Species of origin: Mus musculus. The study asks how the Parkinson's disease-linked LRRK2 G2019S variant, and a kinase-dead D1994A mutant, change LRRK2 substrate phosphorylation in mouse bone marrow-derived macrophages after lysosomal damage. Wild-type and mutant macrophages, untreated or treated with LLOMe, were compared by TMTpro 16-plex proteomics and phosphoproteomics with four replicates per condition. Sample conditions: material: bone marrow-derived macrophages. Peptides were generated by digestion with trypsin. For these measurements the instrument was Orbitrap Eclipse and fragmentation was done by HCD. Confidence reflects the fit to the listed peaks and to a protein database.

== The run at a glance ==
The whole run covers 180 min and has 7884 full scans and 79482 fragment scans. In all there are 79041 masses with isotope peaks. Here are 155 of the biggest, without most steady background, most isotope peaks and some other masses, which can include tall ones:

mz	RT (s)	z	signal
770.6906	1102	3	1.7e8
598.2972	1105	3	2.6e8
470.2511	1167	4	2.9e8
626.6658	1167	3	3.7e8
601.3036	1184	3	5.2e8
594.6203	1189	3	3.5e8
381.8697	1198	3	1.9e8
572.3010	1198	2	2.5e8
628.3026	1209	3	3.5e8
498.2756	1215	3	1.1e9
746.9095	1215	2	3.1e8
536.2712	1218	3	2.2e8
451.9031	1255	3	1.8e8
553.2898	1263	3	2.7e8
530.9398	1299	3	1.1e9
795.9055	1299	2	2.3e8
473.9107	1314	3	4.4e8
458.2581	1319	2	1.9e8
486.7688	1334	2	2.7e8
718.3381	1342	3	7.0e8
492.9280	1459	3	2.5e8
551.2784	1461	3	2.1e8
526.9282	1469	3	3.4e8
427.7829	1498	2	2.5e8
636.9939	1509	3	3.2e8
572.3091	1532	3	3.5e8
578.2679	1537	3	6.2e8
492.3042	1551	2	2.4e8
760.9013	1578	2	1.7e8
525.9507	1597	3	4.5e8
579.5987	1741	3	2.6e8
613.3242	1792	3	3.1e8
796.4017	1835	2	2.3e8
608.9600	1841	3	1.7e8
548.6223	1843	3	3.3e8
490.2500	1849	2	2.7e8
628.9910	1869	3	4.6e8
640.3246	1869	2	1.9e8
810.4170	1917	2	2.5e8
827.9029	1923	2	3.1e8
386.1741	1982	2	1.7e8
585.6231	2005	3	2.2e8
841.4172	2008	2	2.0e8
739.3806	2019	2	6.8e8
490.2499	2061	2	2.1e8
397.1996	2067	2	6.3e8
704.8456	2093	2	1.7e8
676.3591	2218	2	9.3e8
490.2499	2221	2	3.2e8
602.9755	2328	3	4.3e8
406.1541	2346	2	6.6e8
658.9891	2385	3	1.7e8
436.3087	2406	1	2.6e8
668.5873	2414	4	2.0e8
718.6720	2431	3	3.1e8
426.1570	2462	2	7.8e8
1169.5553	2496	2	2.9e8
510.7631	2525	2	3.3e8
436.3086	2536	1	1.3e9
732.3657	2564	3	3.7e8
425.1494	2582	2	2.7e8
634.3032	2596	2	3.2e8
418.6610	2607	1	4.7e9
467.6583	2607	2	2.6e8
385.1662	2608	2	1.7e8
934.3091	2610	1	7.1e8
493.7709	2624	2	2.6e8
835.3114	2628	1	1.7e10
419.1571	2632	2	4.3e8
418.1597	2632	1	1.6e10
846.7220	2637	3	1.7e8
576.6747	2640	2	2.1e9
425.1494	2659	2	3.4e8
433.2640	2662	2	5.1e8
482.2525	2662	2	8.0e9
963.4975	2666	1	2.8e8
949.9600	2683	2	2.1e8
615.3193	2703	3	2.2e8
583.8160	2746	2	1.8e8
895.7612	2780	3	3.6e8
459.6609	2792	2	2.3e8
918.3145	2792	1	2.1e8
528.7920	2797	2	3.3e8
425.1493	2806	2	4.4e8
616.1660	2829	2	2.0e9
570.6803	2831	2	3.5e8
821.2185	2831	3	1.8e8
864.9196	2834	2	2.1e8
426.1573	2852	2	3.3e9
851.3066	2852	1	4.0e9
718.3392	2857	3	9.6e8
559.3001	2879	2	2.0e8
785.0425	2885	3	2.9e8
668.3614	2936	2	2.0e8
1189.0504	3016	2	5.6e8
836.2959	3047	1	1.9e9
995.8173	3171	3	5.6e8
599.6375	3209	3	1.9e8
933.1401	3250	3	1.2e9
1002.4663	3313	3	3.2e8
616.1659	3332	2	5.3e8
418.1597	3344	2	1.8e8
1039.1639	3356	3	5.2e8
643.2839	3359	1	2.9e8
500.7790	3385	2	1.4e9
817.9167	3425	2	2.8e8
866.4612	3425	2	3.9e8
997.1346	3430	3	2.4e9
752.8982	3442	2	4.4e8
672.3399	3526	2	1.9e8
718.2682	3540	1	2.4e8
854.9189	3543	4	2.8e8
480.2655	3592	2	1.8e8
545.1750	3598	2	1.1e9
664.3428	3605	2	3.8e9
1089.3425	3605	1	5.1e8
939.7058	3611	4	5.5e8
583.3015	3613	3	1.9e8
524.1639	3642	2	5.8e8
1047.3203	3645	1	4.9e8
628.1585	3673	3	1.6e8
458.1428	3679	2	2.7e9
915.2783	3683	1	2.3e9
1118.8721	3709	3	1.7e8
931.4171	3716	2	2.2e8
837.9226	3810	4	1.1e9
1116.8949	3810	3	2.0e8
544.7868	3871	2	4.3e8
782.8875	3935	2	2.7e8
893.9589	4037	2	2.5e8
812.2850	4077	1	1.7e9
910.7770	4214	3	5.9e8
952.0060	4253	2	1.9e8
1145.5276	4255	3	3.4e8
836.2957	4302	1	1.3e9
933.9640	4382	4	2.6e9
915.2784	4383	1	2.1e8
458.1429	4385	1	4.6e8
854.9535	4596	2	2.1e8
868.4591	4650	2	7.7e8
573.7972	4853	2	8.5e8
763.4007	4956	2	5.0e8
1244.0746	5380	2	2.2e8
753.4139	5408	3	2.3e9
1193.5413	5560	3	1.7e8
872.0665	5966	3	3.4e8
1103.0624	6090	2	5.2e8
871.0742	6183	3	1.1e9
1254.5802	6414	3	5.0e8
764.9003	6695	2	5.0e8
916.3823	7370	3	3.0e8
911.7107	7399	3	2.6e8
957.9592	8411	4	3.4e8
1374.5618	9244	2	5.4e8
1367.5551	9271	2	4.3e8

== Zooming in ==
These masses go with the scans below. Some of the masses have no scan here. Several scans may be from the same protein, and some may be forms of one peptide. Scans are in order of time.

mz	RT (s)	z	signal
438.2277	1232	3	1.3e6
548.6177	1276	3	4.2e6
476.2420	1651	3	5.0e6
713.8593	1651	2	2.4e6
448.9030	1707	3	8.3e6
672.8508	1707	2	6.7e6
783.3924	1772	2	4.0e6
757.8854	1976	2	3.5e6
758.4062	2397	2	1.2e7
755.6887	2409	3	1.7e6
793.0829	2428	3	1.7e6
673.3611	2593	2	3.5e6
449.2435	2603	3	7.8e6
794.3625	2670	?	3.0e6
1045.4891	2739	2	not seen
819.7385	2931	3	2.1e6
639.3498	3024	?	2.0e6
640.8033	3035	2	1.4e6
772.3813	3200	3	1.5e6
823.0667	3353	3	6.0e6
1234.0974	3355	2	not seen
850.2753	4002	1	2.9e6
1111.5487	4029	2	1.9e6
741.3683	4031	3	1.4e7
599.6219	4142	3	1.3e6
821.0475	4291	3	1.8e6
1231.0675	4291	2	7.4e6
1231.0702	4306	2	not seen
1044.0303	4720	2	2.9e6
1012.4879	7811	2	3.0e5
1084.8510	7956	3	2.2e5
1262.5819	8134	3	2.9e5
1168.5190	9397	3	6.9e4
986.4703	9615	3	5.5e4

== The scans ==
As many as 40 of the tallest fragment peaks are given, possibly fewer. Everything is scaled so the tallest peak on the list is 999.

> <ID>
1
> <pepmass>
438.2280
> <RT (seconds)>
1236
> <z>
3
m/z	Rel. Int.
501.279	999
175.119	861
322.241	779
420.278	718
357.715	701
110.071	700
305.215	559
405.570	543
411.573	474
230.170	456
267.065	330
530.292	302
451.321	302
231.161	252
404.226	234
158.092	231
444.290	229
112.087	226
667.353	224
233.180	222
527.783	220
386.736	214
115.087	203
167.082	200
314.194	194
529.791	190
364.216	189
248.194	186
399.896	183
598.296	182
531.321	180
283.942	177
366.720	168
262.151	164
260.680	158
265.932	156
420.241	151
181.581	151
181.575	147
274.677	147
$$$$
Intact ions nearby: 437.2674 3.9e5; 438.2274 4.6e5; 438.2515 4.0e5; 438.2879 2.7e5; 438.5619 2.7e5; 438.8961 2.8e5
Plausible peptides:
- (tmtpro)-RSPS(ph)PGATR: almost certain
Source protein: Striated muscle-specific serine/threonine-protein kinase (Speg, Q62407)
Assigned peaks: 175.12 (y1), 404.23 (y4), 501.28 (y5), 231.16 (b1++), 274.68 (b2++), 158.09 (y1-NH3), 667.35 (y7-H3PO4), 531.32 (b2-NH3), 357.72 (b4-H3PO4++), 405.57 (precursor-H3PO4+++), 112.09 (R-NH3 immonium), 305.22 (whole tag)

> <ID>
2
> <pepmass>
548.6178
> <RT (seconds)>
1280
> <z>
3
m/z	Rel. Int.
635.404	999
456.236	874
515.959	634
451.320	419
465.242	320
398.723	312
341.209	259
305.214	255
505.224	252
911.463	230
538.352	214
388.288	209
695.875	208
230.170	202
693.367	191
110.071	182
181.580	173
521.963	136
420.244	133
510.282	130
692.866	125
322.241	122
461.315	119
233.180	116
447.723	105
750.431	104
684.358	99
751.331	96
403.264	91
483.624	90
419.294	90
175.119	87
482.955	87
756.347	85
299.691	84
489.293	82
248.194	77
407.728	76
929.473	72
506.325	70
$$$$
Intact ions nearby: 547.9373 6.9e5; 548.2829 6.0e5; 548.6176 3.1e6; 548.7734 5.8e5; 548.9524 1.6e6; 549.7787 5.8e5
Plausible peptides:
- (tmtpro)-RHT(ph)DDPSK(tmtpro): almost certain
Source protein: Pleckstrin homology domain-containing family G member 5 (Plekhg5, Q66T02)
Assigned peaks: 451.32 (y1), 538.35 (y2), 635.40 (y3), 750.43 (y4), 461.32 (b1), 299.69 (b2++), 505.22 (b5++), 341.21 (b3-H3PO4++), 398.72 (b4-H3PO4++), 911.46 (b5-H3PO4), 456.24 (b5-H3PO4++), 515.96 (precursor-H3PO4+++), 110.07 (H immonium), 305.21 (whole tag)

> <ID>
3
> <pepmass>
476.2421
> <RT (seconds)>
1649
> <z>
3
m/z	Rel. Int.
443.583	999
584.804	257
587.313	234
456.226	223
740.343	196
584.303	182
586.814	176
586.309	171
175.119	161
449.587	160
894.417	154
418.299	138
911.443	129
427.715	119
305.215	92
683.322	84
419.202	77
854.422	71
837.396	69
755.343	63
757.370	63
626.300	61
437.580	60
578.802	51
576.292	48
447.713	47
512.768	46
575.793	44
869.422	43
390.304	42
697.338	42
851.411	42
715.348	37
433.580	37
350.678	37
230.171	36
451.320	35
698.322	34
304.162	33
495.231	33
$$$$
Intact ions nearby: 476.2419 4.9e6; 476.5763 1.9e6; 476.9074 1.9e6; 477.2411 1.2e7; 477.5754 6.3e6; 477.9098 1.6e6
Plausible peptides:
- (tmtpro)-LGPGGGGS(ph)RER: almost certain
Source protein: Transmembrane protein 11, mitochondrial (Tmem11, Q8BK08)
Assigned peaks: 175.12 (y1), 304.16 (y2), 418.30 (b1), 586.31 (y5-H3PO4), 350.68 (y7-H3PO4++), 757.37 (y8-H3PO4), 854.42 (y9-H3PO4), 427.72 (y9-H3PO4++), 911.44 (y10-H3PO4), 456.23 (y10-H3PO4++), 390.30 (a1), 443.58 (precursor-H3PO4+++), 305.22 (whole tag)

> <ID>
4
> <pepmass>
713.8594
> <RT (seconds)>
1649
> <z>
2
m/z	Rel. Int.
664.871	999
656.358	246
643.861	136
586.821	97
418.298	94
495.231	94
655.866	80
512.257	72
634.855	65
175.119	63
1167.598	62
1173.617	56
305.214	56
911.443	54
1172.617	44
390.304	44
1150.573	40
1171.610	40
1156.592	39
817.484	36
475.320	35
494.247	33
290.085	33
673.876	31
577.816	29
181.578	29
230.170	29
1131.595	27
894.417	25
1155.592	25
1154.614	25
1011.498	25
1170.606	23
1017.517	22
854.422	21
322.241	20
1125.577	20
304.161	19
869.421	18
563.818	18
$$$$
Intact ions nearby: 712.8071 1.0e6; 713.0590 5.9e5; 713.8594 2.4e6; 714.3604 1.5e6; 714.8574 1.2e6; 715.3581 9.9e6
Same neutral mass as scan 3, in a different charge state and at about the same time. Shared peaks include that scan's b1, y1 and y2.
Plausible peptides:
- (tmtpro)-LGPGGGGS(ph)RER: highly likely
Source protein: Transmembrane protein 11, mitochondrial (Tmem11, Q8BK08)
Assigned peaks: 175.12 (y1), 304.16 (y2), 418.30 (b1), 475.32 (b2), 854.42 (y9-H3PO4), 911.44 (y10-H3PO4), 1154.61 (b10-H3PO4), 577.82 (b10-H3PO4++), 390.30 (a1), 664.87 (precursor-H3PO4++), 305.21 (whole tag)

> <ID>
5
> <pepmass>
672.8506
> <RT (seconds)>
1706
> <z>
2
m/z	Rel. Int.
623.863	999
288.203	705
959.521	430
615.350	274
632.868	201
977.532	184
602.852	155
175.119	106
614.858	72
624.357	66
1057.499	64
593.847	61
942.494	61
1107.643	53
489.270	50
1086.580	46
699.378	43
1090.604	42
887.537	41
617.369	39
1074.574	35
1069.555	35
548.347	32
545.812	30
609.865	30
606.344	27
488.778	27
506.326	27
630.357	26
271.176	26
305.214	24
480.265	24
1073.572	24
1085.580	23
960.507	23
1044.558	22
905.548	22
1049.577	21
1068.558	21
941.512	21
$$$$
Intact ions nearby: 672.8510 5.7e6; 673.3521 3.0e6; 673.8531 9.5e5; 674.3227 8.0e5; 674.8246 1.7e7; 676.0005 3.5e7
Plausible peptides:
- (tmtpro)-SRS(ph)VQDLR: almost certain
Source protein: Striated muscle-specific serine/threonine-protein kinase (Speg, Q62407)
Assigned peaks: 175.12 (y1), 288.20 (y2), 630.36 (y5), 548.35 (b2), 1057.50 (b6), 271.18 (y2-NH3), 699.38 (y6-H3PO4), 617.37 (b3-H3PO4), 959.52 (b6-H3PO4), 480.27 (b6-H3PO4++), 623.86 (precursor-H3PO4++), 305.21 (whole tag)

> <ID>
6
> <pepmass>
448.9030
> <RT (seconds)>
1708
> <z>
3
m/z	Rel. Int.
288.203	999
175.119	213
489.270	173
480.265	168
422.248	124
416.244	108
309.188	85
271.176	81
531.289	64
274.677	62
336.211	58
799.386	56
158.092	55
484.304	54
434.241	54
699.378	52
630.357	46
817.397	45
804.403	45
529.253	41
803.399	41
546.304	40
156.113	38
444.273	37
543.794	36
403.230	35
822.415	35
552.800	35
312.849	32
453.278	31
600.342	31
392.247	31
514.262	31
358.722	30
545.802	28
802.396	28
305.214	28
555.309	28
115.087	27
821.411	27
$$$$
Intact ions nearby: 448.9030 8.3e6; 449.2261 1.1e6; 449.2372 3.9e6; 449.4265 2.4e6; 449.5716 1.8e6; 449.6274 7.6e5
The same neutral mass as scan 5, at another charge and at about the same time. The peaks in common include scan 5's y1, y2 and y5.
Plausible peptides:
- (tmtpro)-SRS(ph)VQDLR: almost certain
Source protein: Striated muscle-specific serine/threonine-protein kinase (Speg, Q62407)
Assigned peaks: 175.12 (y1), 288.20 (y2), 403.23 (y3), 531.29 (y4), 630.36 (y5), 392.25 (b1), 274.68 (b2++), 529.25 (b6++), 158.09 (y1-NH3), 271.18 (y2-NH3), 514.26 (y4-NH3), 699.38 (y6-H3PO4), 309.19 (b3-H3PO4++), 358.72 (b4-H3PO4++), 480.27 (b6-H3PO4++), 416.24 (precursor-H3PO4+++), 305.21 (whole tag)

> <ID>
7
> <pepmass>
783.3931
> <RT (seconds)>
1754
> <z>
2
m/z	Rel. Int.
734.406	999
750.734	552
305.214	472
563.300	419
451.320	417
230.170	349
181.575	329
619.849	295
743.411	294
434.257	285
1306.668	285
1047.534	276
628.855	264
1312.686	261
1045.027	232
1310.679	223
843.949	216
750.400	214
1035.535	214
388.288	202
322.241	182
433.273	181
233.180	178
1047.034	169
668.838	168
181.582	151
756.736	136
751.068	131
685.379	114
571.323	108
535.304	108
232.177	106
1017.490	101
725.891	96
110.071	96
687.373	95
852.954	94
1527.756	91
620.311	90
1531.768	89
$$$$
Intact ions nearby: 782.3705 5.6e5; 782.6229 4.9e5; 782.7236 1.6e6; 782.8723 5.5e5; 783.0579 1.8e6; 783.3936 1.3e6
Plausible peptides:
- (tmtpro)-QGGAS(ph)QSDK(tmtpro): more likely than not
- (tmtpro)-QGGASQS(ph)DK(tmtpro): less likely
Localization is not certain.
Source protein: Solute carrier family 2, facilitated glucose transporter member 1 (Slc2a1, P17809)
Assigned peaks for the leading candidate: 451.32 (y1), 433.27 (b1), 1035.54 (y8-H3PO4), 687.37 (b5-H3PO4), 1017.49 (b8-H3PO4), 734.41 (precursor-H3PO4++), 305.21 (whole tag)

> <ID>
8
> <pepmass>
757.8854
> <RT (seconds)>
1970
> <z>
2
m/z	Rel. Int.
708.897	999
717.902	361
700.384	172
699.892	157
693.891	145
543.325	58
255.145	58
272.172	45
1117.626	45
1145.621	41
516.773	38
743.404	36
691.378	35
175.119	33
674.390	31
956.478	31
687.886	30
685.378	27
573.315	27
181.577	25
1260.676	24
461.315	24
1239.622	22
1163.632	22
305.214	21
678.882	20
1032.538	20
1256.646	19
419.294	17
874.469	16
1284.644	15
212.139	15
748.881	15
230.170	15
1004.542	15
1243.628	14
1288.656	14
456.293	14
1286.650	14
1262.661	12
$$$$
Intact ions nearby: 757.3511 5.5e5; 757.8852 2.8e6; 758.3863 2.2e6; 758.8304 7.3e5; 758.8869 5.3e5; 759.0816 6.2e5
Plausible peptides:
- (tmtpro)-RGSS(ph)AESALPR: about even
- (tmtpro)-RGS(ph)SAESALPR: less likely
Localization is not certain.
Source protein: Striated muscle-specific serine/threonine-protein kinase (Speg, Q62407)
Assigned peaks for the leading candidate: 175.12 (y1), 272.17 (y2), 456.29 (y4), 543.33 (y5), 743.40 (y7), 461.32 (b1), 255.15 (y2-NH3), 956.48 (y10-H3PO4), 674.39 (b4-H3PO4), 874.47 (b6-H3PO4), 1032.54 (b8-H3PO4), 516.77 (b8-H3PO4++), 1145.62 (b9-H3PO4), 573.32 (b9-H3PO4++), 708.90 (precursor-H3PO4++), 748.88 (precursor-H2O++), 305.21 (whole tag)

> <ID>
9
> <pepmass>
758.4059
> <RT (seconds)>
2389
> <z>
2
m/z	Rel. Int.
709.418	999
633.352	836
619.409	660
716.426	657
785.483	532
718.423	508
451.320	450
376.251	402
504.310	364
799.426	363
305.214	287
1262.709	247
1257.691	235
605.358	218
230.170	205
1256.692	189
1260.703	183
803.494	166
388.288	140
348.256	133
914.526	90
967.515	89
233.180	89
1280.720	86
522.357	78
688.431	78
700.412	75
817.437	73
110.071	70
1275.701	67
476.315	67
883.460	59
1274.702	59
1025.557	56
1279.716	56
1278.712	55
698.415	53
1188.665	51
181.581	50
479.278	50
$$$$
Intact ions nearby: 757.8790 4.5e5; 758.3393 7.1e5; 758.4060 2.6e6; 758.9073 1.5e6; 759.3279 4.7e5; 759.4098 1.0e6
Plausible peptides:
- (tmtpro)-AQEPS(ph)PAK(tmtpro): almost certain
Source protein: Ubiquitin carboxyl-terminal hydrolase 42 (Usp42, B2RQC2)
Assigned peaks: 451.32 (y1), 522.36 (y2), 619.41 (y3), 883.46 (y5), 376.25 (b1), 504.31 (b2), 633.35 (b3), 688.43 (y4-H3PO4), 785.48 (y5-H3PO4), 914.53 (y6-H3PO4), 799.43 (b5-H3PO4), 967.52 (b7-H3PO4), 348.26 (a1), 476.32 (a2), 605.36 (a3), 709.42 (precursor-H3PO4++), 305.21 (whole tag)

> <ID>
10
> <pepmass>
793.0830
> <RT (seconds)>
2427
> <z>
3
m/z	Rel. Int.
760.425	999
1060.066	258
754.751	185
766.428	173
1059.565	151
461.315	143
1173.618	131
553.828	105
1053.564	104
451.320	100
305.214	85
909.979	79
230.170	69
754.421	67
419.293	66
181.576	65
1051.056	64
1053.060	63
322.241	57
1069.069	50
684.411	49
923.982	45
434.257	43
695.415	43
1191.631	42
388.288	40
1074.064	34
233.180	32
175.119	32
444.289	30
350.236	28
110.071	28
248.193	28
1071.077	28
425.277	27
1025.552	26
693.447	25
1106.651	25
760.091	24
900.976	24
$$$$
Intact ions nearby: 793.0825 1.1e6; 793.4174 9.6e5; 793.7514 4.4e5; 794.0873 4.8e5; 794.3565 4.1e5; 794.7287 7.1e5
Plausible peptides:
- (tmtpro)-RPGS(ph)VSSTDQERELK(tmtpro): about even
- (tmtpro)-RPGSVS(ph)STDQERELK(tmtpro): less likely
- (tmtpro)-RPGSVSS(ph)TDQERELK(tmtpro): less likely
- (tmtpro)-RPGSVSST(ph)DQERELK(tmtpro): less likely
Localization is not certain.
Source protein: Probable E3 ubiquitin-protein ligase IRF2BPL (Irf2bpl, Q8K3X4)
Assigned peaks for the leading candidate: 451.32 (y1), 693.45 (y3), 425.28 (y4++), 1106.65 (y6), 553.83 (y6++), 461.32 (b1), 909.98 (y14-H3PO4++), 684.41 (b4-H3PO4), 1173.62 (b9-H3PO4), 760.43 (precursor-H3PO4+++), 305.21 (whole tag)

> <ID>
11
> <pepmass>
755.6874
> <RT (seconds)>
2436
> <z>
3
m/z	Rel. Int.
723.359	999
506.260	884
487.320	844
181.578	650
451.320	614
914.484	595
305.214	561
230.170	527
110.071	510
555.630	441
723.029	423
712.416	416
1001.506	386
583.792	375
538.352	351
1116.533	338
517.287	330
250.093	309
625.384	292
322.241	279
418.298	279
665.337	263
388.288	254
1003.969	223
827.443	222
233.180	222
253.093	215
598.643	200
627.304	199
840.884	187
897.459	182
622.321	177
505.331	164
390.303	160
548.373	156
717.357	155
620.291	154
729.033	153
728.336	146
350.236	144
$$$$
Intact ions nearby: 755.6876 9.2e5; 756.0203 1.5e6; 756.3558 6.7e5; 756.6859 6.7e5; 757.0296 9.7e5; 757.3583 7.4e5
Plausible peptides:
- (tmtpro)-LS(ph)PSQDHDSSDSSSK(tmtpro): more likely than not
- (tmtpro)-LSPS(ph)QDHDSSDSSSK(tmtpro): less likely
Localization is not certain.
Source protein: Striated muscle-specific serine/threonine-protein kinase (Speg, Q62407)
Assigned peaks for the leading candidate: 451.32 (y1), 538.35 (y2), 625.38 (y3), 712.42 (y4), 827.44 (y5), 1001.51 (y7), 1116.53 (y8), 627.30 (y9++), 840.88 (y13++), 418.30 (b1), 487.32 (b2-H3PO4), 583.79 (b8-H3PO4++), 728.34 (b11-H3PO4++), 390.30 (a1), 723.03 (precursor-H3PO4+++), 253.09 (int. DH), 110.07 (H immonium), 305.21 (whole tag), 723.36 (precursor-H3PO4+++ isotope)

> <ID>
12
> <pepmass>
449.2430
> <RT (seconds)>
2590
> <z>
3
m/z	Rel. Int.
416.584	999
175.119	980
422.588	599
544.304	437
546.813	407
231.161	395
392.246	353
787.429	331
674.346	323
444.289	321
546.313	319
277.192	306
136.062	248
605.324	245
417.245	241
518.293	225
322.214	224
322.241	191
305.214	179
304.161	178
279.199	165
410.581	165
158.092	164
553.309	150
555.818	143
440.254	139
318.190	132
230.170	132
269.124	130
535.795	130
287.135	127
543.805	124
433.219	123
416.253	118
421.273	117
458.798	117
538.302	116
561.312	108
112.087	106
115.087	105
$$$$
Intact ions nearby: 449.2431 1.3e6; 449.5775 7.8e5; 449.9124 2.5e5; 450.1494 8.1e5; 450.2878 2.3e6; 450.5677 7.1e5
Plausible peptides:
- (tmtpro)-RLS(ph)STLER: almost certain
Source protein: Striated muscle-specific serine/threonine-protein kinase (Speg, Q62407)
Assigned peaks: 175.12 (y1), 304.16 (y2), 417.25 (y3), 518.29 (y4), 605.32 (y5), 231.16 (b1++), 158.09 (y1-NH3), 287.14 (y2-NH3), 674.35 (y6-H3PO4), 787.43 (y7-H3PO4), 322.21 (b3-H3PO4++), 416.25 (b5-H3PO4++), 416.58 (precursor-H3PO4+++), 112.09 (R-NH3 immonium), 305.21 (whole tag)

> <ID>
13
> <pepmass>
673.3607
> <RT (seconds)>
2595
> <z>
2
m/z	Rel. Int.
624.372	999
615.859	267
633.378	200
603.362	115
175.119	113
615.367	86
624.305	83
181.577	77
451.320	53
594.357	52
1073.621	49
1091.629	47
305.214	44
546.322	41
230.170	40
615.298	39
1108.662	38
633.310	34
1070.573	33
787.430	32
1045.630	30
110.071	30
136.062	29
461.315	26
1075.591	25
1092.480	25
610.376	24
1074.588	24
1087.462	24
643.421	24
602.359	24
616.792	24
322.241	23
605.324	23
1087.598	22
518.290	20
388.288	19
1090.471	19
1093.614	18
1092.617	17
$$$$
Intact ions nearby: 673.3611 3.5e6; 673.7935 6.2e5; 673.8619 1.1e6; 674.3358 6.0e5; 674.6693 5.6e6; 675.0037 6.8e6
The same neutral mass as scan 12, in a different charge state and at about the same time. The peaks in common include that scan's y1, y4 and y5.
Plausible peptides:
- (tmtpro)-RLS(ph)STLER: highly likely
Source protein: Striated muscle-specific serine/threonine-protein kinase (Speg, Q62407)
Assigned peaks: 175.12 (y1), 518.29 (y4), 605.32 (y5), 461.32 (b1), 787.43 (y7-H3PO4), 643.42 (b3-H3PO4), 1073.62 (b7-H3PO4), 624.37 (precursor-H3PO4++), 305.21 (whole tag)

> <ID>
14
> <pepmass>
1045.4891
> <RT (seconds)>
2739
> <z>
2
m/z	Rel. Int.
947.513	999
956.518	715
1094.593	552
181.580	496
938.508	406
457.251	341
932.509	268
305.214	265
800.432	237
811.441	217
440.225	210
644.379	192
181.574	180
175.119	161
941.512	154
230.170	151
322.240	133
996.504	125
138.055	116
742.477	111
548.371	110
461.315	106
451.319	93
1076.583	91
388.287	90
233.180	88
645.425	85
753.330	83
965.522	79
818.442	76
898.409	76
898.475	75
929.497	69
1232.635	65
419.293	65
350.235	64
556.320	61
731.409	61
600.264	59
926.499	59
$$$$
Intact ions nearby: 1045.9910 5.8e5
Plausible peptides:
- (tmtpro)-RNS(ph)SS(ph)PVSPASVPGQR: more likely than not
- (tmtpro)-RNSS(ph)S(ph)PVSPASVPGQR: less likely
Localization is not certain.
Source protein: Probable E3 ubiquitin-protein ligase IRF2BPL (Irf2bpl, Q8K3X4)
Assigned peaks for the leading candidate: 175.12 (y1), 457.25 (y4), 556.32 (y5), 811.44 (y8), 898.48 (y9), 1094.59 (y11), 461.32 (b1), 440.23 (y4-NH3), 1076.58 (y11-H2O), 644.38 (b3-H3PO4), 731.41 (b4-H3PO4), 898.41 (b5-H3PO4), 996.50 (precursor-H3PO4++), 305.21 (whole tag)

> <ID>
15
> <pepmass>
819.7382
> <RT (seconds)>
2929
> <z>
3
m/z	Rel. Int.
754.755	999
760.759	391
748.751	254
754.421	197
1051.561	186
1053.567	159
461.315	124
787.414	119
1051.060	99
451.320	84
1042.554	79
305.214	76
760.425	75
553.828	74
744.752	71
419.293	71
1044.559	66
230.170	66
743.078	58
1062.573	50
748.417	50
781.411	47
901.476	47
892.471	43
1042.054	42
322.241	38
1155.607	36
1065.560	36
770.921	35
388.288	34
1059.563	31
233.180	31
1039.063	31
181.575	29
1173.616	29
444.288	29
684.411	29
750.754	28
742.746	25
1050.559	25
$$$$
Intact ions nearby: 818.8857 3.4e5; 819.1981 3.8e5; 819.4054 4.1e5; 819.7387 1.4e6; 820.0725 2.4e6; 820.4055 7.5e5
Plausible peptides:
- (tmtpro)-RPGS(ph)VS(ph)STDQERELK(tmtpro): less likely
- (tmtpro)-RPGS(ph)VSS(ph)TDQERELK(tmtpro): less likely
- (tmtpro)-RPGS(ph)VSST(ph)DQERELK(tmtpro): less likely
- (tmtpro)-RPGSVS(ph)S(ph)TDQERELK(tmtpro): less likely
Localization is not certain.
Source protein: Probable E3 ubiquitin-protein ligase IRF2BPL (Irf2bpl, Q8K3X4), if the peptide is right
Assigned peaks for the leading candidate: 451.32 (y1), 553.83 (y6++), 461.32 (b1), 684.41 (b4-H3PO4), 305.21 (whole tag)

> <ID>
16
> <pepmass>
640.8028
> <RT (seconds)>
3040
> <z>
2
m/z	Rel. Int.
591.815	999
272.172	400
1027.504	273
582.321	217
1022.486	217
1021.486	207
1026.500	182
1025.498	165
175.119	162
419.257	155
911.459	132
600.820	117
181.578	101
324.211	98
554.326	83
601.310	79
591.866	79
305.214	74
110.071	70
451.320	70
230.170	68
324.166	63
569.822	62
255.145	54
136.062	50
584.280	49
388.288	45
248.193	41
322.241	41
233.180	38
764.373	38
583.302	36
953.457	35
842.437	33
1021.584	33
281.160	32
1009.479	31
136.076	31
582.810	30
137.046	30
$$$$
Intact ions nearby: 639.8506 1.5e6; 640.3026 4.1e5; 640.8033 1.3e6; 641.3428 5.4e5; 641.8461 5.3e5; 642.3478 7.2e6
Plausible peptides:
- (tmtpro)-NYPYS(ph)PR: almost certain
Source protein: BRISC and BRCA1-A complex member 2 (Babam2, Q8K3W0)
Assigned peaks: 175.12 (y1), 272.17 (y2), 419.26 (b1), 582.32 (b2), 842.44 (b4), 255.15 (y2-NH3), 601.31 (y5-H3PO4), 764.37 (y6-H3PO4), 911.46 (b5-H3PO4), 554.33 (a2), 591.82 (precursor-H3PO4++), 136.08 (Y immonium), 305.21 (whole tag)

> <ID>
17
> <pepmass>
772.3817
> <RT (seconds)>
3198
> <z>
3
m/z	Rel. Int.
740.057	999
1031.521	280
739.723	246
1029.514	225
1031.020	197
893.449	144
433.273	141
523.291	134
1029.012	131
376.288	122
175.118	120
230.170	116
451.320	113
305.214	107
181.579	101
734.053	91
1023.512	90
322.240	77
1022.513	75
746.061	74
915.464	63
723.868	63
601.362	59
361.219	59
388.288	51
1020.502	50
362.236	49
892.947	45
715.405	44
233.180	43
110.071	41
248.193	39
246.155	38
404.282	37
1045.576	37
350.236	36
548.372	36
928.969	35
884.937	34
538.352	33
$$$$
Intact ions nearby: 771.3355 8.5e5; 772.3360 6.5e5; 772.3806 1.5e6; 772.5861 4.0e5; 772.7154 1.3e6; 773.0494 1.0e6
Plausible peptides:
- (tmtpro)-GAPANVS(ph)SSDLTGRQEVSR: less likely
- (tmtpro)-GAPANVSS(ph)SDLTGRQEVSR: less likely
- (tmtpro)-GAPANVSSS(ph)DLTGRQEVSR: less likely
Localization is not certain.
Source protein: Casein kinase I isoform epsilon (Csnk1e, Q9JMK2)
Assigned peaks for the leading candidate: 175.12 (y1), 361.22 (y3), 1045.58 (y9), 523.29 (y9++), 362.24 (b1), 433.27 (b2), 601.36 (b4), 715.41 (b5), 915.46 (y8-NH3), 892.95 (y17-H3PO4++), 928.97 (b16-H3PO4++), 739.72 (precursor-H3PO4+++), 305.21 (whole tag)

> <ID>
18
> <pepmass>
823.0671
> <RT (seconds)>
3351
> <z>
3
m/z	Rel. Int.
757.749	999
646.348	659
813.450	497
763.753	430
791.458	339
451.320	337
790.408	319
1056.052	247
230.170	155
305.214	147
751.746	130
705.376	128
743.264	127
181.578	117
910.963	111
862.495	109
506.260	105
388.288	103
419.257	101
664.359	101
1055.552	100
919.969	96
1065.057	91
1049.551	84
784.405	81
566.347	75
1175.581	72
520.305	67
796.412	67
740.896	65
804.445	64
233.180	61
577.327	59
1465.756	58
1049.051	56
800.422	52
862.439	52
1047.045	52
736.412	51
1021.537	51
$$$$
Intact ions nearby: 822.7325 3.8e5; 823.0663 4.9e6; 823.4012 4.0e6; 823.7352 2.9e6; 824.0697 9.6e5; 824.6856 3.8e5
Plausible peptides:
- (tmtpro)-NTGS(ph)PGPSRSLS(ph)APQDK(tmtpro): about even
- (tmtpro)-NTGS(ph)PGPSRS(ph)LSAPQDK(tmtpro): less likely
- (tmtpro)-NTGS(ph)PGPS(ph)RSLSAPQDK(tmtpro): less likely
Localization is not certain.
Source protein: Receptor-interacting serine/threonine-protein kinase 2 (Ripk2, P58801)
Assigned peaks for the leading candidate: 451.32 (y1), 566.35 (y2), 791.46 (y4), 862.50 (y5), 862.44 (y13++), 419.26 (b1), 520.31 (b2), 577.33 (b3), 736.41 (y11-H3PO4++), 813.45 (y13-H3PO4++), 646.35 (b4-H3PO4), 800.42 (b6-H3PO4), 790.41 (precursor-H3PO4+++), 305.21 (whole tag)

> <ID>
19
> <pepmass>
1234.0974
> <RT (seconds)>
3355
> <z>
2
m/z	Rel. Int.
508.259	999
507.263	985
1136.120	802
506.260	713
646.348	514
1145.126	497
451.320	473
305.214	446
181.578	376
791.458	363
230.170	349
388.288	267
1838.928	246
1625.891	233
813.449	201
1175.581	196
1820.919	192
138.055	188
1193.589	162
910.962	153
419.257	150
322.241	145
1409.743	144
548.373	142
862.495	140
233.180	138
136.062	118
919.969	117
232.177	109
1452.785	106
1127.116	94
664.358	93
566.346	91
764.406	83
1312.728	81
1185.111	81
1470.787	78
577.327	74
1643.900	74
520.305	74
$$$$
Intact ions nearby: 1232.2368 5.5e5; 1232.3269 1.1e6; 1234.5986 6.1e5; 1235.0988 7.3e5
Plausible peptides:
- (tmtpro)-NTGS(ph)PGPSRSLS(ph)APQDK(tmtpro): about even
- (tmtpro)-NTGS(ph)PGPSRS(ph)LSAPQDK(tmtpro): less likely
- (tmtpro)-NTGS(ph)PGPS(ph)RSLSAPQDK(tmtpro): less likely
Localization is not certain.
Source protein: Receptor-interacting serine/threonine-protein kinase 2 (Ripk2, P58801)
Assigned peaks for the leading candidate: 451.32 (y1), 566.35 (y2), 791.46 (y4), 862.50 (y5), 419.26 (b1), 520.31 (b2), 577.33 (b3), 1625.89 (y13-H3PO4), 813.45 (y13-H3PO4++), 646.35 (b4-H3PO4), 1185.11 (precursor-H3PO4++), 305.21 (whole tag)

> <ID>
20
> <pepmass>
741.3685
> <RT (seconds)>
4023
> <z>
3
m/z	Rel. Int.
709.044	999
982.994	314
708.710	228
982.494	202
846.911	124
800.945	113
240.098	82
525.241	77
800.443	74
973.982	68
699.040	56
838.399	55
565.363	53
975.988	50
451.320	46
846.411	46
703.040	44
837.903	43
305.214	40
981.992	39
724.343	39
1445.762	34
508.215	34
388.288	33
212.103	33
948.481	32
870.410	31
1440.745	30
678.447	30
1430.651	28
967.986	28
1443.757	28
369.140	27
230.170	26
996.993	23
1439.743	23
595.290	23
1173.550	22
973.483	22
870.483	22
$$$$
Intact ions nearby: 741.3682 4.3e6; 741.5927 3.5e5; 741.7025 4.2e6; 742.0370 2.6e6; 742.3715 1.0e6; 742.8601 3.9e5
Plausible peptides:
- (ac)-S(ph)QERPTFYRQELNK(tmtpro): almost certain
Source protein: Mitogen-activated protein kinase 14 (Mapk14, P47811)
Assigned peaks: 451.32 (y1), 565.36 (y2), 678.45 (y3), 800.44 (y10++), 240.10 (b2-H3PO4), 369.14 (b3-H3PO4), 525.24 (b4-H3PO4), 870.41 (b7-H3PO4), 595.29 (b9-H3PO4++), 708.71 (precursor-H3PO4+++), 305.21 (whole tag), 800.95 (y10++ isotope)

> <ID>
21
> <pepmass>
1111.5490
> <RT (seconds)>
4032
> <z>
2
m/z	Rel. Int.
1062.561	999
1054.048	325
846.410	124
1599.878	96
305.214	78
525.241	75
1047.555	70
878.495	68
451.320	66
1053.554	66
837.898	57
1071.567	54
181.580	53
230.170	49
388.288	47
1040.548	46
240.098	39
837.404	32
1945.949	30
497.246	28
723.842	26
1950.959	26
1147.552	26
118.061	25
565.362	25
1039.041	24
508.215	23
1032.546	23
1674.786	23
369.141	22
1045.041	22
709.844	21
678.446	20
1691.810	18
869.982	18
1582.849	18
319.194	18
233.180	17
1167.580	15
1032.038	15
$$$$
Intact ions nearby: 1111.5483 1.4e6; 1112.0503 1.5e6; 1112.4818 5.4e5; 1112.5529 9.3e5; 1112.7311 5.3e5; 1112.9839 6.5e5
Same neutral mass as scan 20, in a different charge state and at about the same time. Recurring here: that scan's y1, y2 and y3.
Plausible peptides:
- (ac)-S(ph)QERPTFYRQELNK(tmtpro): highly likely
Source protein: Mitogen-activated protein kinase 14 (Mapk14, P47811)
Assigned peaks: 451.32 (y1), 565.36 (y2), 678.45 (y3), 1599.88 (y10), 878.50 (y11++), 1582.85 (y10-NH3), 869.98 (y11-NH3++), 240.10 (b2-H3PO4), 369.14 (b3-H3PO4), 525.24 (b4-H3PO4), 723.84 (b11-H3PO4++), 837.40 (b13-H3PO4++), 1062.56 (precursor-H3PO4++), 305.21 (whole tag)

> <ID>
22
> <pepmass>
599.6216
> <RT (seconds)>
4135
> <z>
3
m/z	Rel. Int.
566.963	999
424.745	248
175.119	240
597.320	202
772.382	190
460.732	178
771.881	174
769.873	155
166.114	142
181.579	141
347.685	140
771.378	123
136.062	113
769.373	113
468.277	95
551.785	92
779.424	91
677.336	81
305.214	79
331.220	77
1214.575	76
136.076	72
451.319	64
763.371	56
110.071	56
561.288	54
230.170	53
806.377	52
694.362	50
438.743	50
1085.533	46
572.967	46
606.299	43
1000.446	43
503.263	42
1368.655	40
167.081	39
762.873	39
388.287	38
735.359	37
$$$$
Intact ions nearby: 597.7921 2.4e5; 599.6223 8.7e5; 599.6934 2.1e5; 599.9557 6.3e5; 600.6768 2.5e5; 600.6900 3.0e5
Plausible peptides:
- (tmtpro)-YEIS(ph)PEAYERR: almost certain
Source protein: Tubulin-folding cofactor B (Tbcb, Q9D1E6)
Assigned peaks: 175.12 (y1), 331.22 (y2), 166.11 (y2++), 694.36 (y5), 347.69 (y5++), 460.73 (y7++), 468.28 (b1), 597.32 (b2), 606.30 (y4-NH3), 677.34 (y5-NH3), 806.38 (y6-NH3), 551.79 (y9-H3PO4++), 779.42 (b4-H3PO4), 1368.66 (b9-H3PO4), 566.96 (precursor-H3PO4+++), 136.08 (Y immonium), 305.21 (whole tag)

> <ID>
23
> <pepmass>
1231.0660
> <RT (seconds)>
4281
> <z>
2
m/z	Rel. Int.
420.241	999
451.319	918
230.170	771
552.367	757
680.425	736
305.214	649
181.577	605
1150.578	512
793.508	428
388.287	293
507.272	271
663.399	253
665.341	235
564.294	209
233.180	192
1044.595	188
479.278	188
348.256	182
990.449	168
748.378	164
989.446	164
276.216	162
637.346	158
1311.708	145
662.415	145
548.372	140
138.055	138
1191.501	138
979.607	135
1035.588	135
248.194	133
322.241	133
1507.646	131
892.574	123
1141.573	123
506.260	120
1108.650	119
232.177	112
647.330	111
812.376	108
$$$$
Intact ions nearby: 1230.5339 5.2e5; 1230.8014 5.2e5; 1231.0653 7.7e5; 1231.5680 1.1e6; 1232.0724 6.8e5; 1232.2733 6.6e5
Plausible peptides:
- (tmtpro)-DSGTM(ox)GS(ph)DSDESVIQTK(tmtpro): about even
- (tmtpro)-DSGTM(ox)GSDS(ph)DESVIQTK(tmtpro): less likely
Localization is not certain.
Source protein: Interferon-induced helicase C domain-containing protein 1 (Ifih1, Q8R5F7)
Assigned peaks for the leading candidate: 451.32 (y1), 552.37 (y2), 680.43 (y3), 793.51 (y4), 892.57 (y5), 979.61 (y6), 1108.65 (y7), 420.24 (b1), 507.27 (b2), 564.29 (b3), 665.34 (b4), 812.38 (b5), 662.42 (y3-H2O), 663.40 (y3-NH3), 647.33 (b4-H2O), 748.38 (b5-CH4SO), 479.28 (a2), 637.35 (a4), 305.21 (whole tag)

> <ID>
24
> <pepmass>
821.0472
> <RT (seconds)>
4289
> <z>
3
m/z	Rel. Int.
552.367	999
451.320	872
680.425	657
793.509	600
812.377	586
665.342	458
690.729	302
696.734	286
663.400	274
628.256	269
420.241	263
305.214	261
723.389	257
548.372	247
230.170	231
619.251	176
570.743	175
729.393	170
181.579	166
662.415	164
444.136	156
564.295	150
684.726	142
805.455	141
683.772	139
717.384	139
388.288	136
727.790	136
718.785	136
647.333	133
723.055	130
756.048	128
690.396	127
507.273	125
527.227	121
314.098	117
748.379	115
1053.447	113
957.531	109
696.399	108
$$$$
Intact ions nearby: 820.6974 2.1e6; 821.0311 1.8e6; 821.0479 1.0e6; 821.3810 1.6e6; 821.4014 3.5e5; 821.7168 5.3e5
Plausible peptides:
- (tmtpro)-DSGTM(ox)GS(ph)DSDESVIQTK(tmtpro): highly likely
- (tmtpro)-DSGTM(ox)GSDS(ph)DESVIQTK(tmtpro): less likely
Localization is not certain.
Source protein: Interferon-induced helicase C domain-containing protein 1 (Ifih1, Q8R5F7)
Assigned peaks for the leading candidate: 451.32 (y1), 552.37 (y2), 680.43 (y3), 793.51 (y4), 420.24 (b1), 507.27 (b2), 564.30 (b3), 665.34 (b4), 812.38 (b5), 662.42 (y3-H2O), 663.40 (y3-NH3), 647.33 (b4-H2O), 748.38 (b5-CH4SO), 1053.45 (b8-H3PO4), 305.21 (whole tag)

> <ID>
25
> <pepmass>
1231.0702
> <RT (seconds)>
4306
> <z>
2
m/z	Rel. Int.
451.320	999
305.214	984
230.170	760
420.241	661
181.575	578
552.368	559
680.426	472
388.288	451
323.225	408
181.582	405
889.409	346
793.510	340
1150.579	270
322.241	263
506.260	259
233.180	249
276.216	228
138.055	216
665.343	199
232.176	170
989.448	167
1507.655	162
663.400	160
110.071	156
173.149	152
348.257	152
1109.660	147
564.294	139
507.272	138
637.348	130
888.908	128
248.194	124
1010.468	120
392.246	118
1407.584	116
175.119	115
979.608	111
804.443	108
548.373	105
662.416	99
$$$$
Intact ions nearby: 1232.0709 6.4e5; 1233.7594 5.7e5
Same neutral mass as scan 24, at another charge and at about the same time. The peaks in common include that scan's b1, b2, b3, b4, y1, y2, y3 and y4.
Plausible peptides:
- (tmtpro)-DSGTM(ox)GS(ph)DSDESVIQTK(tmtpro): about even
- (tmtpro)-DSGTM(ox)GSDS(ph)DESVIQTK(tmtpro): about even
Localization is not certain.
Source protein: Interferon-induced helicase C domain-containing protein 1 (Ifih1, Q8R5F7)
Assigned peaks for the leading candidate: 451.32 (y1), 552.37 (y2), 680.43 (y3), 793.51 (y4), 979.61 (y6), 420.24 (b1), 507.27 (b2), 564.29 (b3), 665.34 (b4), 662.42 (y3-H2O), 663.40 (y3-NH3), 392.25 (a1), 637.35 (a4), 305.21 (whole tag)

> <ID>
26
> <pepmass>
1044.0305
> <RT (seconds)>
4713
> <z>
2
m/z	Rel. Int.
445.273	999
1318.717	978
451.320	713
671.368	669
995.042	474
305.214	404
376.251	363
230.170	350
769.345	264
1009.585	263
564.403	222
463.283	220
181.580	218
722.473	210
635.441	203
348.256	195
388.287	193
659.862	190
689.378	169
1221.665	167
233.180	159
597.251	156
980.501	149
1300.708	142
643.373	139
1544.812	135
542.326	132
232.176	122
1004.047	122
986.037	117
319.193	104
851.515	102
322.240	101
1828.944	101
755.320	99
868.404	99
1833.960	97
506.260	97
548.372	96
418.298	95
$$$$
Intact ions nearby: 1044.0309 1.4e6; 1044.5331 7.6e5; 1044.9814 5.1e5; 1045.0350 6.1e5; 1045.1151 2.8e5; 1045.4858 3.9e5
Plausible peptides:
- (tmtpro)-AS(ph)PEPPDSAESALK(tmtpro): almost certain
Source protein: Probable E3 ubiquitin-protein ligase IRF2BPL (Irf2bpl, Q8K3X4)
Assigned peaks: 451.32 (y1), 564.40 (y2), 635.44 (y3), 722.47 (y4), 851.52 (y5), 1009.59 (y7), 1221.67 (y9), 1318.72 (y10), 659.86 (y10++), 1544.81 (y12), 376.25 (b1), 769.35 (b4), 1300.71 (y10-H2O), 445.27 (b2-H3PO4), 542.33 (b3-H3PO4), 671.37 (b4-H3PO4), 980.50 (b7-H3PO4), 348.26 (a1), 995.04 (precursor-H3PO4++), 597.25 (int. PPDSAE), 305.21 (whole tag)

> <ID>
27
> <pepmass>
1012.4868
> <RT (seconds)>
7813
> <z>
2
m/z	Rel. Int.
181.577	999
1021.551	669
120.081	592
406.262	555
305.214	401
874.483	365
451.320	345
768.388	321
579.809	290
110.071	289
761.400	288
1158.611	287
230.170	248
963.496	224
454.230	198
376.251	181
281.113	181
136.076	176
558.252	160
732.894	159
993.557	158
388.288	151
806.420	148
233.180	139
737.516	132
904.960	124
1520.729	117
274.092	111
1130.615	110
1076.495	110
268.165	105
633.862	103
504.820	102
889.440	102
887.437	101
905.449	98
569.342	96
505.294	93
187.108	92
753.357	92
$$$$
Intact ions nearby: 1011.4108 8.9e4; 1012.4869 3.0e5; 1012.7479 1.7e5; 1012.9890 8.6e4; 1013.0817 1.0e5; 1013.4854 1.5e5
Plausible peptides:
- (tmtpro)-TPEELFHPLGADS(ph)QV: almost certain
Source protein: Solute carrier family 2, facilitated glucose transporter member 1 (Slc2a1, P17809)
Assigned peaks: 406.26 (b1), 761.40 (b4), 874.48 (b5), 1021.55 (b6), 1158.61 (b7), 579.81 (b7++), 806.42 (b12++), 558.25 (y6-H3PO4), 768.39 (y8-H3PO4), 905.45 (y9-H3PO4), 1520.73 (y14-H3PO4), 904.96 (b14-H3PO4++), 993.56 (a6), 1130.62 (a7), 963.50 (precursor-H3PO4++), 268.17 (int. PLG), 454.23 (int. PLGAD), 753.36 (int. PEELFH), 110.07 (H immonium), 120.08 (F immonium), 305.21 (whole tag)

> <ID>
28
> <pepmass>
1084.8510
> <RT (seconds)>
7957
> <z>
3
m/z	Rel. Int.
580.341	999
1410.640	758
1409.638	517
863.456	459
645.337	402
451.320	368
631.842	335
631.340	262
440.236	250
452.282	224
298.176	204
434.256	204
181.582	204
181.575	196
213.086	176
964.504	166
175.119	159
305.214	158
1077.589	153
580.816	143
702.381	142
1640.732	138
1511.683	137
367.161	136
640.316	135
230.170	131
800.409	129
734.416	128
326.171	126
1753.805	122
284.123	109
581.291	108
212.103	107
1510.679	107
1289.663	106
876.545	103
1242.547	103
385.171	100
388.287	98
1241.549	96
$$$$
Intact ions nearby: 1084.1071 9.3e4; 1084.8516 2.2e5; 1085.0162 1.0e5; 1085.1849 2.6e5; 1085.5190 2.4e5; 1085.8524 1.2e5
Plausible peptides:
- (tmtpro)-FQPGETLT(ph)EILETPATNEQEAEHQR: highly likely
Source protein: Ras GTPase-activating-like protein IQGAP1 (Iqgap1, Q9JKF1)
Assigned peaks: 175.12 (y1), 440.24 (y3), 640.32 (y5), 1241.55 (y10), 1409.64 (y12), 1510.68 (y13), 452.28 (b1), 580.34 (b2), 734.42 (b4), 863.46 (b5), 964.50 (b6), 1077.59 (b7), 1289.66 (b9-H3PO4), 284.12 (int. PGE), 385.17 (int. PGET), 305.21 (whole tag), 1242.55 (y10 isotope), 1410.64 (y12 isotope), 1511.68 (y13 isotope)

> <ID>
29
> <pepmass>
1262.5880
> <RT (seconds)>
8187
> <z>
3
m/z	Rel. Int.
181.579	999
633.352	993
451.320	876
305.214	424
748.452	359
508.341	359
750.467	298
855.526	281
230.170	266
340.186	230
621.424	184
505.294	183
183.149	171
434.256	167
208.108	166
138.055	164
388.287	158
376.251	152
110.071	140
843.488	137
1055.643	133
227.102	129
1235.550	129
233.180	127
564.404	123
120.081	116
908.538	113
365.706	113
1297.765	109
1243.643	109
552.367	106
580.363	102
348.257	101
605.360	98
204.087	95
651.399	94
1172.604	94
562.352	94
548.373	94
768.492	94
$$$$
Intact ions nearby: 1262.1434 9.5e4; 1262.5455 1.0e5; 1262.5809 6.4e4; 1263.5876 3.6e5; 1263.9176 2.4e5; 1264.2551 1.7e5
Plausible peptides: no confident match

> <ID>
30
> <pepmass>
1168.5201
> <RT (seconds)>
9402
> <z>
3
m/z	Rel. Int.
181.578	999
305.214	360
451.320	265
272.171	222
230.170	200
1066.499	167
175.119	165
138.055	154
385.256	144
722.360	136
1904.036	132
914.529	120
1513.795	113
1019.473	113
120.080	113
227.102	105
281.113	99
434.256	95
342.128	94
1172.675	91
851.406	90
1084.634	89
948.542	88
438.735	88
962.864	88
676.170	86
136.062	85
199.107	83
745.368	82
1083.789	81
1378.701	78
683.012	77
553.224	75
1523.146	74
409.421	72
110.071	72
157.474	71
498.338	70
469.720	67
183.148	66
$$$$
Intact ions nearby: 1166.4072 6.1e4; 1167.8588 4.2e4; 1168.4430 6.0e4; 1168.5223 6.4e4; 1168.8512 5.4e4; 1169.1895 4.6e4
Plausible peptides:
- (tmtpro)-DSSQESQS(ph)GTVSDAELSC(cam)S(ph)GISSLEILPR: less likely
- (tmtpro)-DSSQESQS(ph)GTVSDAELS(ph)C(cam)SGISSLEILPR: less likely
- (tmtpro)-DSSQESQSGT(ph)VSDAELSC(cam)S(ph)GISSLEILPR: less likely
- (tmtpro)-DSSQESQSGTVS(ph)DAELSC(cam)S(ph)GISSLEILPR: less likely
Localization is not certain.
Source protein: Deoxynucleotidyltransferase terminal-interacting protein 2 (Dnttip2, Q8R2M2), if the peptide is right
Assigned peaks for the leading candidate: 175.12 (y1), 272.17 (y2), 385.26 (y3), 498.34 (y4), 914.53 (y8), 1084.63 (y10), 722.36 (b4), 851.41 (b5), 1066.50 (b7), 1513.80 (y14-H3PO4), 305.21 (whole tag)

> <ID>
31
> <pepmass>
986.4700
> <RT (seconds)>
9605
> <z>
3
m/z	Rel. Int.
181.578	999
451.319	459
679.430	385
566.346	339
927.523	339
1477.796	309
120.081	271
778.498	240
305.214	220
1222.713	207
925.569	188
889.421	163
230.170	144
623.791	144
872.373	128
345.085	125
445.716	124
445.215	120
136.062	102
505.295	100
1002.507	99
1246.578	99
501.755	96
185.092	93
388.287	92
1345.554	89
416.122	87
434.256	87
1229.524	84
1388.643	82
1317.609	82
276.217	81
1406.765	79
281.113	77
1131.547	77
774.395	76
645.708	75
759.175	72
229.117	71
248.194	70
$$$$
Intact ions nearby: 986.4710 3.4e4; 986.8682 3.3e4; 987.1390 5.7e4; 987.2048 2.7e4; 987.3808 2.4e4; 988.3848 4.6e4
Plausible peptides:
- (tmtpro)-EAS(ph)AEDLEDAAC(cam)DSALFVIDK(tmtpro): almost certain
Source protein: Deoxynucleotidyltransferase terminal-interacting protein 2 (Dnttip2, Q8R2M2)
Assigned peaks: 451.32 (y1), 566.35 (y2), 679.43 (y3), 778.50 (y4), 925.57 (y5), 434.26 (b1), 505.30 (b2), 872.37 (b5), 1229.52 (b8), 774.40 (b5-H3PO4), 889.42 (b6-H3PO4), 1002.51 (b7-H3PO4), 1131.55 (b8-H3PO4), 1246.58 (b9-H3PO4), 1317.61 (b10-H3PO4), 1388.64 (b11-H3PO4), 229.12 (int. DL), 120.08 (F immonium), 305.21 (whole tag)

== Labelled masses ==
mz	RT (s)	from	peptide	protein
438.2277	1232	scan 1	(tmtpro)-RSPS(ph)PGATR	Speg
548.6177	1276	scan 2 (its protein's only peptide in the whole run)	(tmtpro)-RHT(ph)DDPSK(tmtpro)	Plekhg5 (rests on one peptide)
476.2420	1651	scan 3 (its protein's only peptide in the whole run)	(tmtpro)-LGPGGGGS(ph)RER	Tmem11 (rests on one peptide)
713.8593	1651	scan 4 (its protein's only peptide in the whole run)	(tmtpro)-LGPGGGGS(ph)RER	Tmem11 (rests on one peptide)
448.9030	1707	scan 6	(tmtpro)-SRS(ph)VQDLR	Speg
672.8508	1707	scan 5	(tmtpro)-SRS(ph)VQDLR	Speg
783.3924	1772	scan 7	(tmtpro)-QGGAS(ph)QSDK(tmtpro) (site uncertain)	Slc2a1
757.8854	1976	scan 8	(tmtpro)-RGSS(ph)AESALPR (site uncertain)	Speg
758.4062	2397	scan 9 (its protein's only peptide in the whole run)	(tmtpro)-AQEPS(ph)PAK(tmtpro)	Usp42 (rests on one peptide)
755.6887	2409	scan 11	(tmtpro)-LS(ph)PSQDHDSSDSSSK(tmtpro) (site uncertain)	Speg
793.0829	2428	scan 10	(tmtpro)-RPGS(ph)VSSTDQERELK(tmtpro) (site uncertain)	Irf2bpl
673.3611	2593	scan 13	(tmtpro)-RLS(ph)STLER	Speg
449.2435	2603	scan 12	(tmtpro)-RLS(ph)STLER	Speg
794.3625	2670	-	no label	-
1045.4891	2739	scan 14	(tmtpro)-RNS(ph)SS(ph)PVSPASVPGQR (site uncertain)	Irf2bpl
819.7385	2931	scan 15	(tmtpro)-RPGS(ph)VS(ph)STDQERELK(tmtpro) (only a guess)	Irf2bpl, if the peptide is right
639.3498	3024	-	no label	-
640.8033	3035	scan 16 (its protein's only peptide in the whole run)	(tmtpro)-NYPYS(ph)PR	Babam2 (rests on one peptide)
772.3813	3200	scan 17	(tmtpro)-GAPANVS(ph)SSDLTGRQEVSR (site uncertain)	Csnk1e
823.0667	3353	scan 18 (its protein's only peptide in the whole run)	(tmtpro)-NTGS(ph)PGPSRSLS(ph)APQDK(tmtpro) (site uncertain)	Ripk2 (rests on one peptide)
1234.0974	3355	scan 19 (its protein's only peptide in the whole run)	(tmtpro)-NTGS(ph)PGPSRSLS(ph)APQDK(tmtpro) (site uncertain)	Ripk2 (rests on one peptide)
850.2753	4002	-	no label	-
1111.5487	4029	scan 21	(ac)-S(ph)QERPTFYRQELNK(tmtpro)	Mapk14
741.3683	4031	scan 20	(ac)-S(ph)QERPTFYRQELNK(tmtpro)	Mapk14
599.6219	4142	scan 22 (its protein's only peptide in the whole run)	(tmtpro)-YEIS(ph)PEAYERR	Tbcb (rests on one peptide)
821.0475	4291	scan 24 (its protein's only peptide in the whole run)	(tmtpro)-DSGTM(ox)GS(ph)DSDESVIQTK(tmtpro) (site uncertain)	Ifih1 (rests on one peptide)
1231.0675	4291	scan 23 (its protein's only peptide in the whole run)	(tmtpro)-DSGTM(ox)GS(ph)DSDESVIQTK(tmtpro) (site uncertain)	Ifih1 (rests on one peptide)
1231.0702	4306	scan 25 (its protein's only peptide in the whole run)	(tmtpro)-DSGTM(ox)GS(ph)DSDESVIQTK(tmtpro) (site uncertain)	Ifih1 (rests on one peptide)
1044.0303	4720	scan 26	(tmtpro)-AS(ph)PEPPDSAESALK(tmtpro)	Irf2bpl
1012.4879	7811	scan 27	(tmtpro)-TPEELFHPLGADS(ph)QV	Slc2a1
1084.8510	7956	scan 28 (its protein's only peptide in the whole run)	(tmtpro)-FQPGETLT(ph)EILETPATNEQEAEHQR	Iqgap1 (rests on one peptide)
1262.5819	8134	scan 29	no label	-
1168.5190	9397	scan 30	(tmtpro)-DSSQESQS(ph)GTVSDAELSC(cam)S(ph)GISSLEILPR (only a guess)	Dnttip2, if the peptide is right
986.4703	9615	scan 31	(tmtpro)-EAS(ph)AEDLEDAAC(cam)DSALFVIDK(tmtpro)	Dnttip2

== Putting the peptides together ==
- Scans 1, 5, 6, 8, 11, 12 and 13: 5 peptides of Striated muscle-specific serine/threonine-protein kinase (Speg, Q62407). These scans cover residues 857-871, 2017-2027, 2049-2057, 2394-2401 and 2459-2466 of its 3262 residues.
- Scans 7 and 27: 2 peptides of Solute carrier family 2, facilitated glucose transporter member 1 (Slc2a1, P17809). These scans cover residues 469-492 of its 492 residues.
- Scans 10, 14 and 26: 3 peptides of Probable E3 ubiquitin-protein ligase IRF2BPL (Irf2bpl, Q8K3X4). These scans cover residues 310-324, 525-538 and 634-649 of its 775 residues. Scan 15 may belong here too.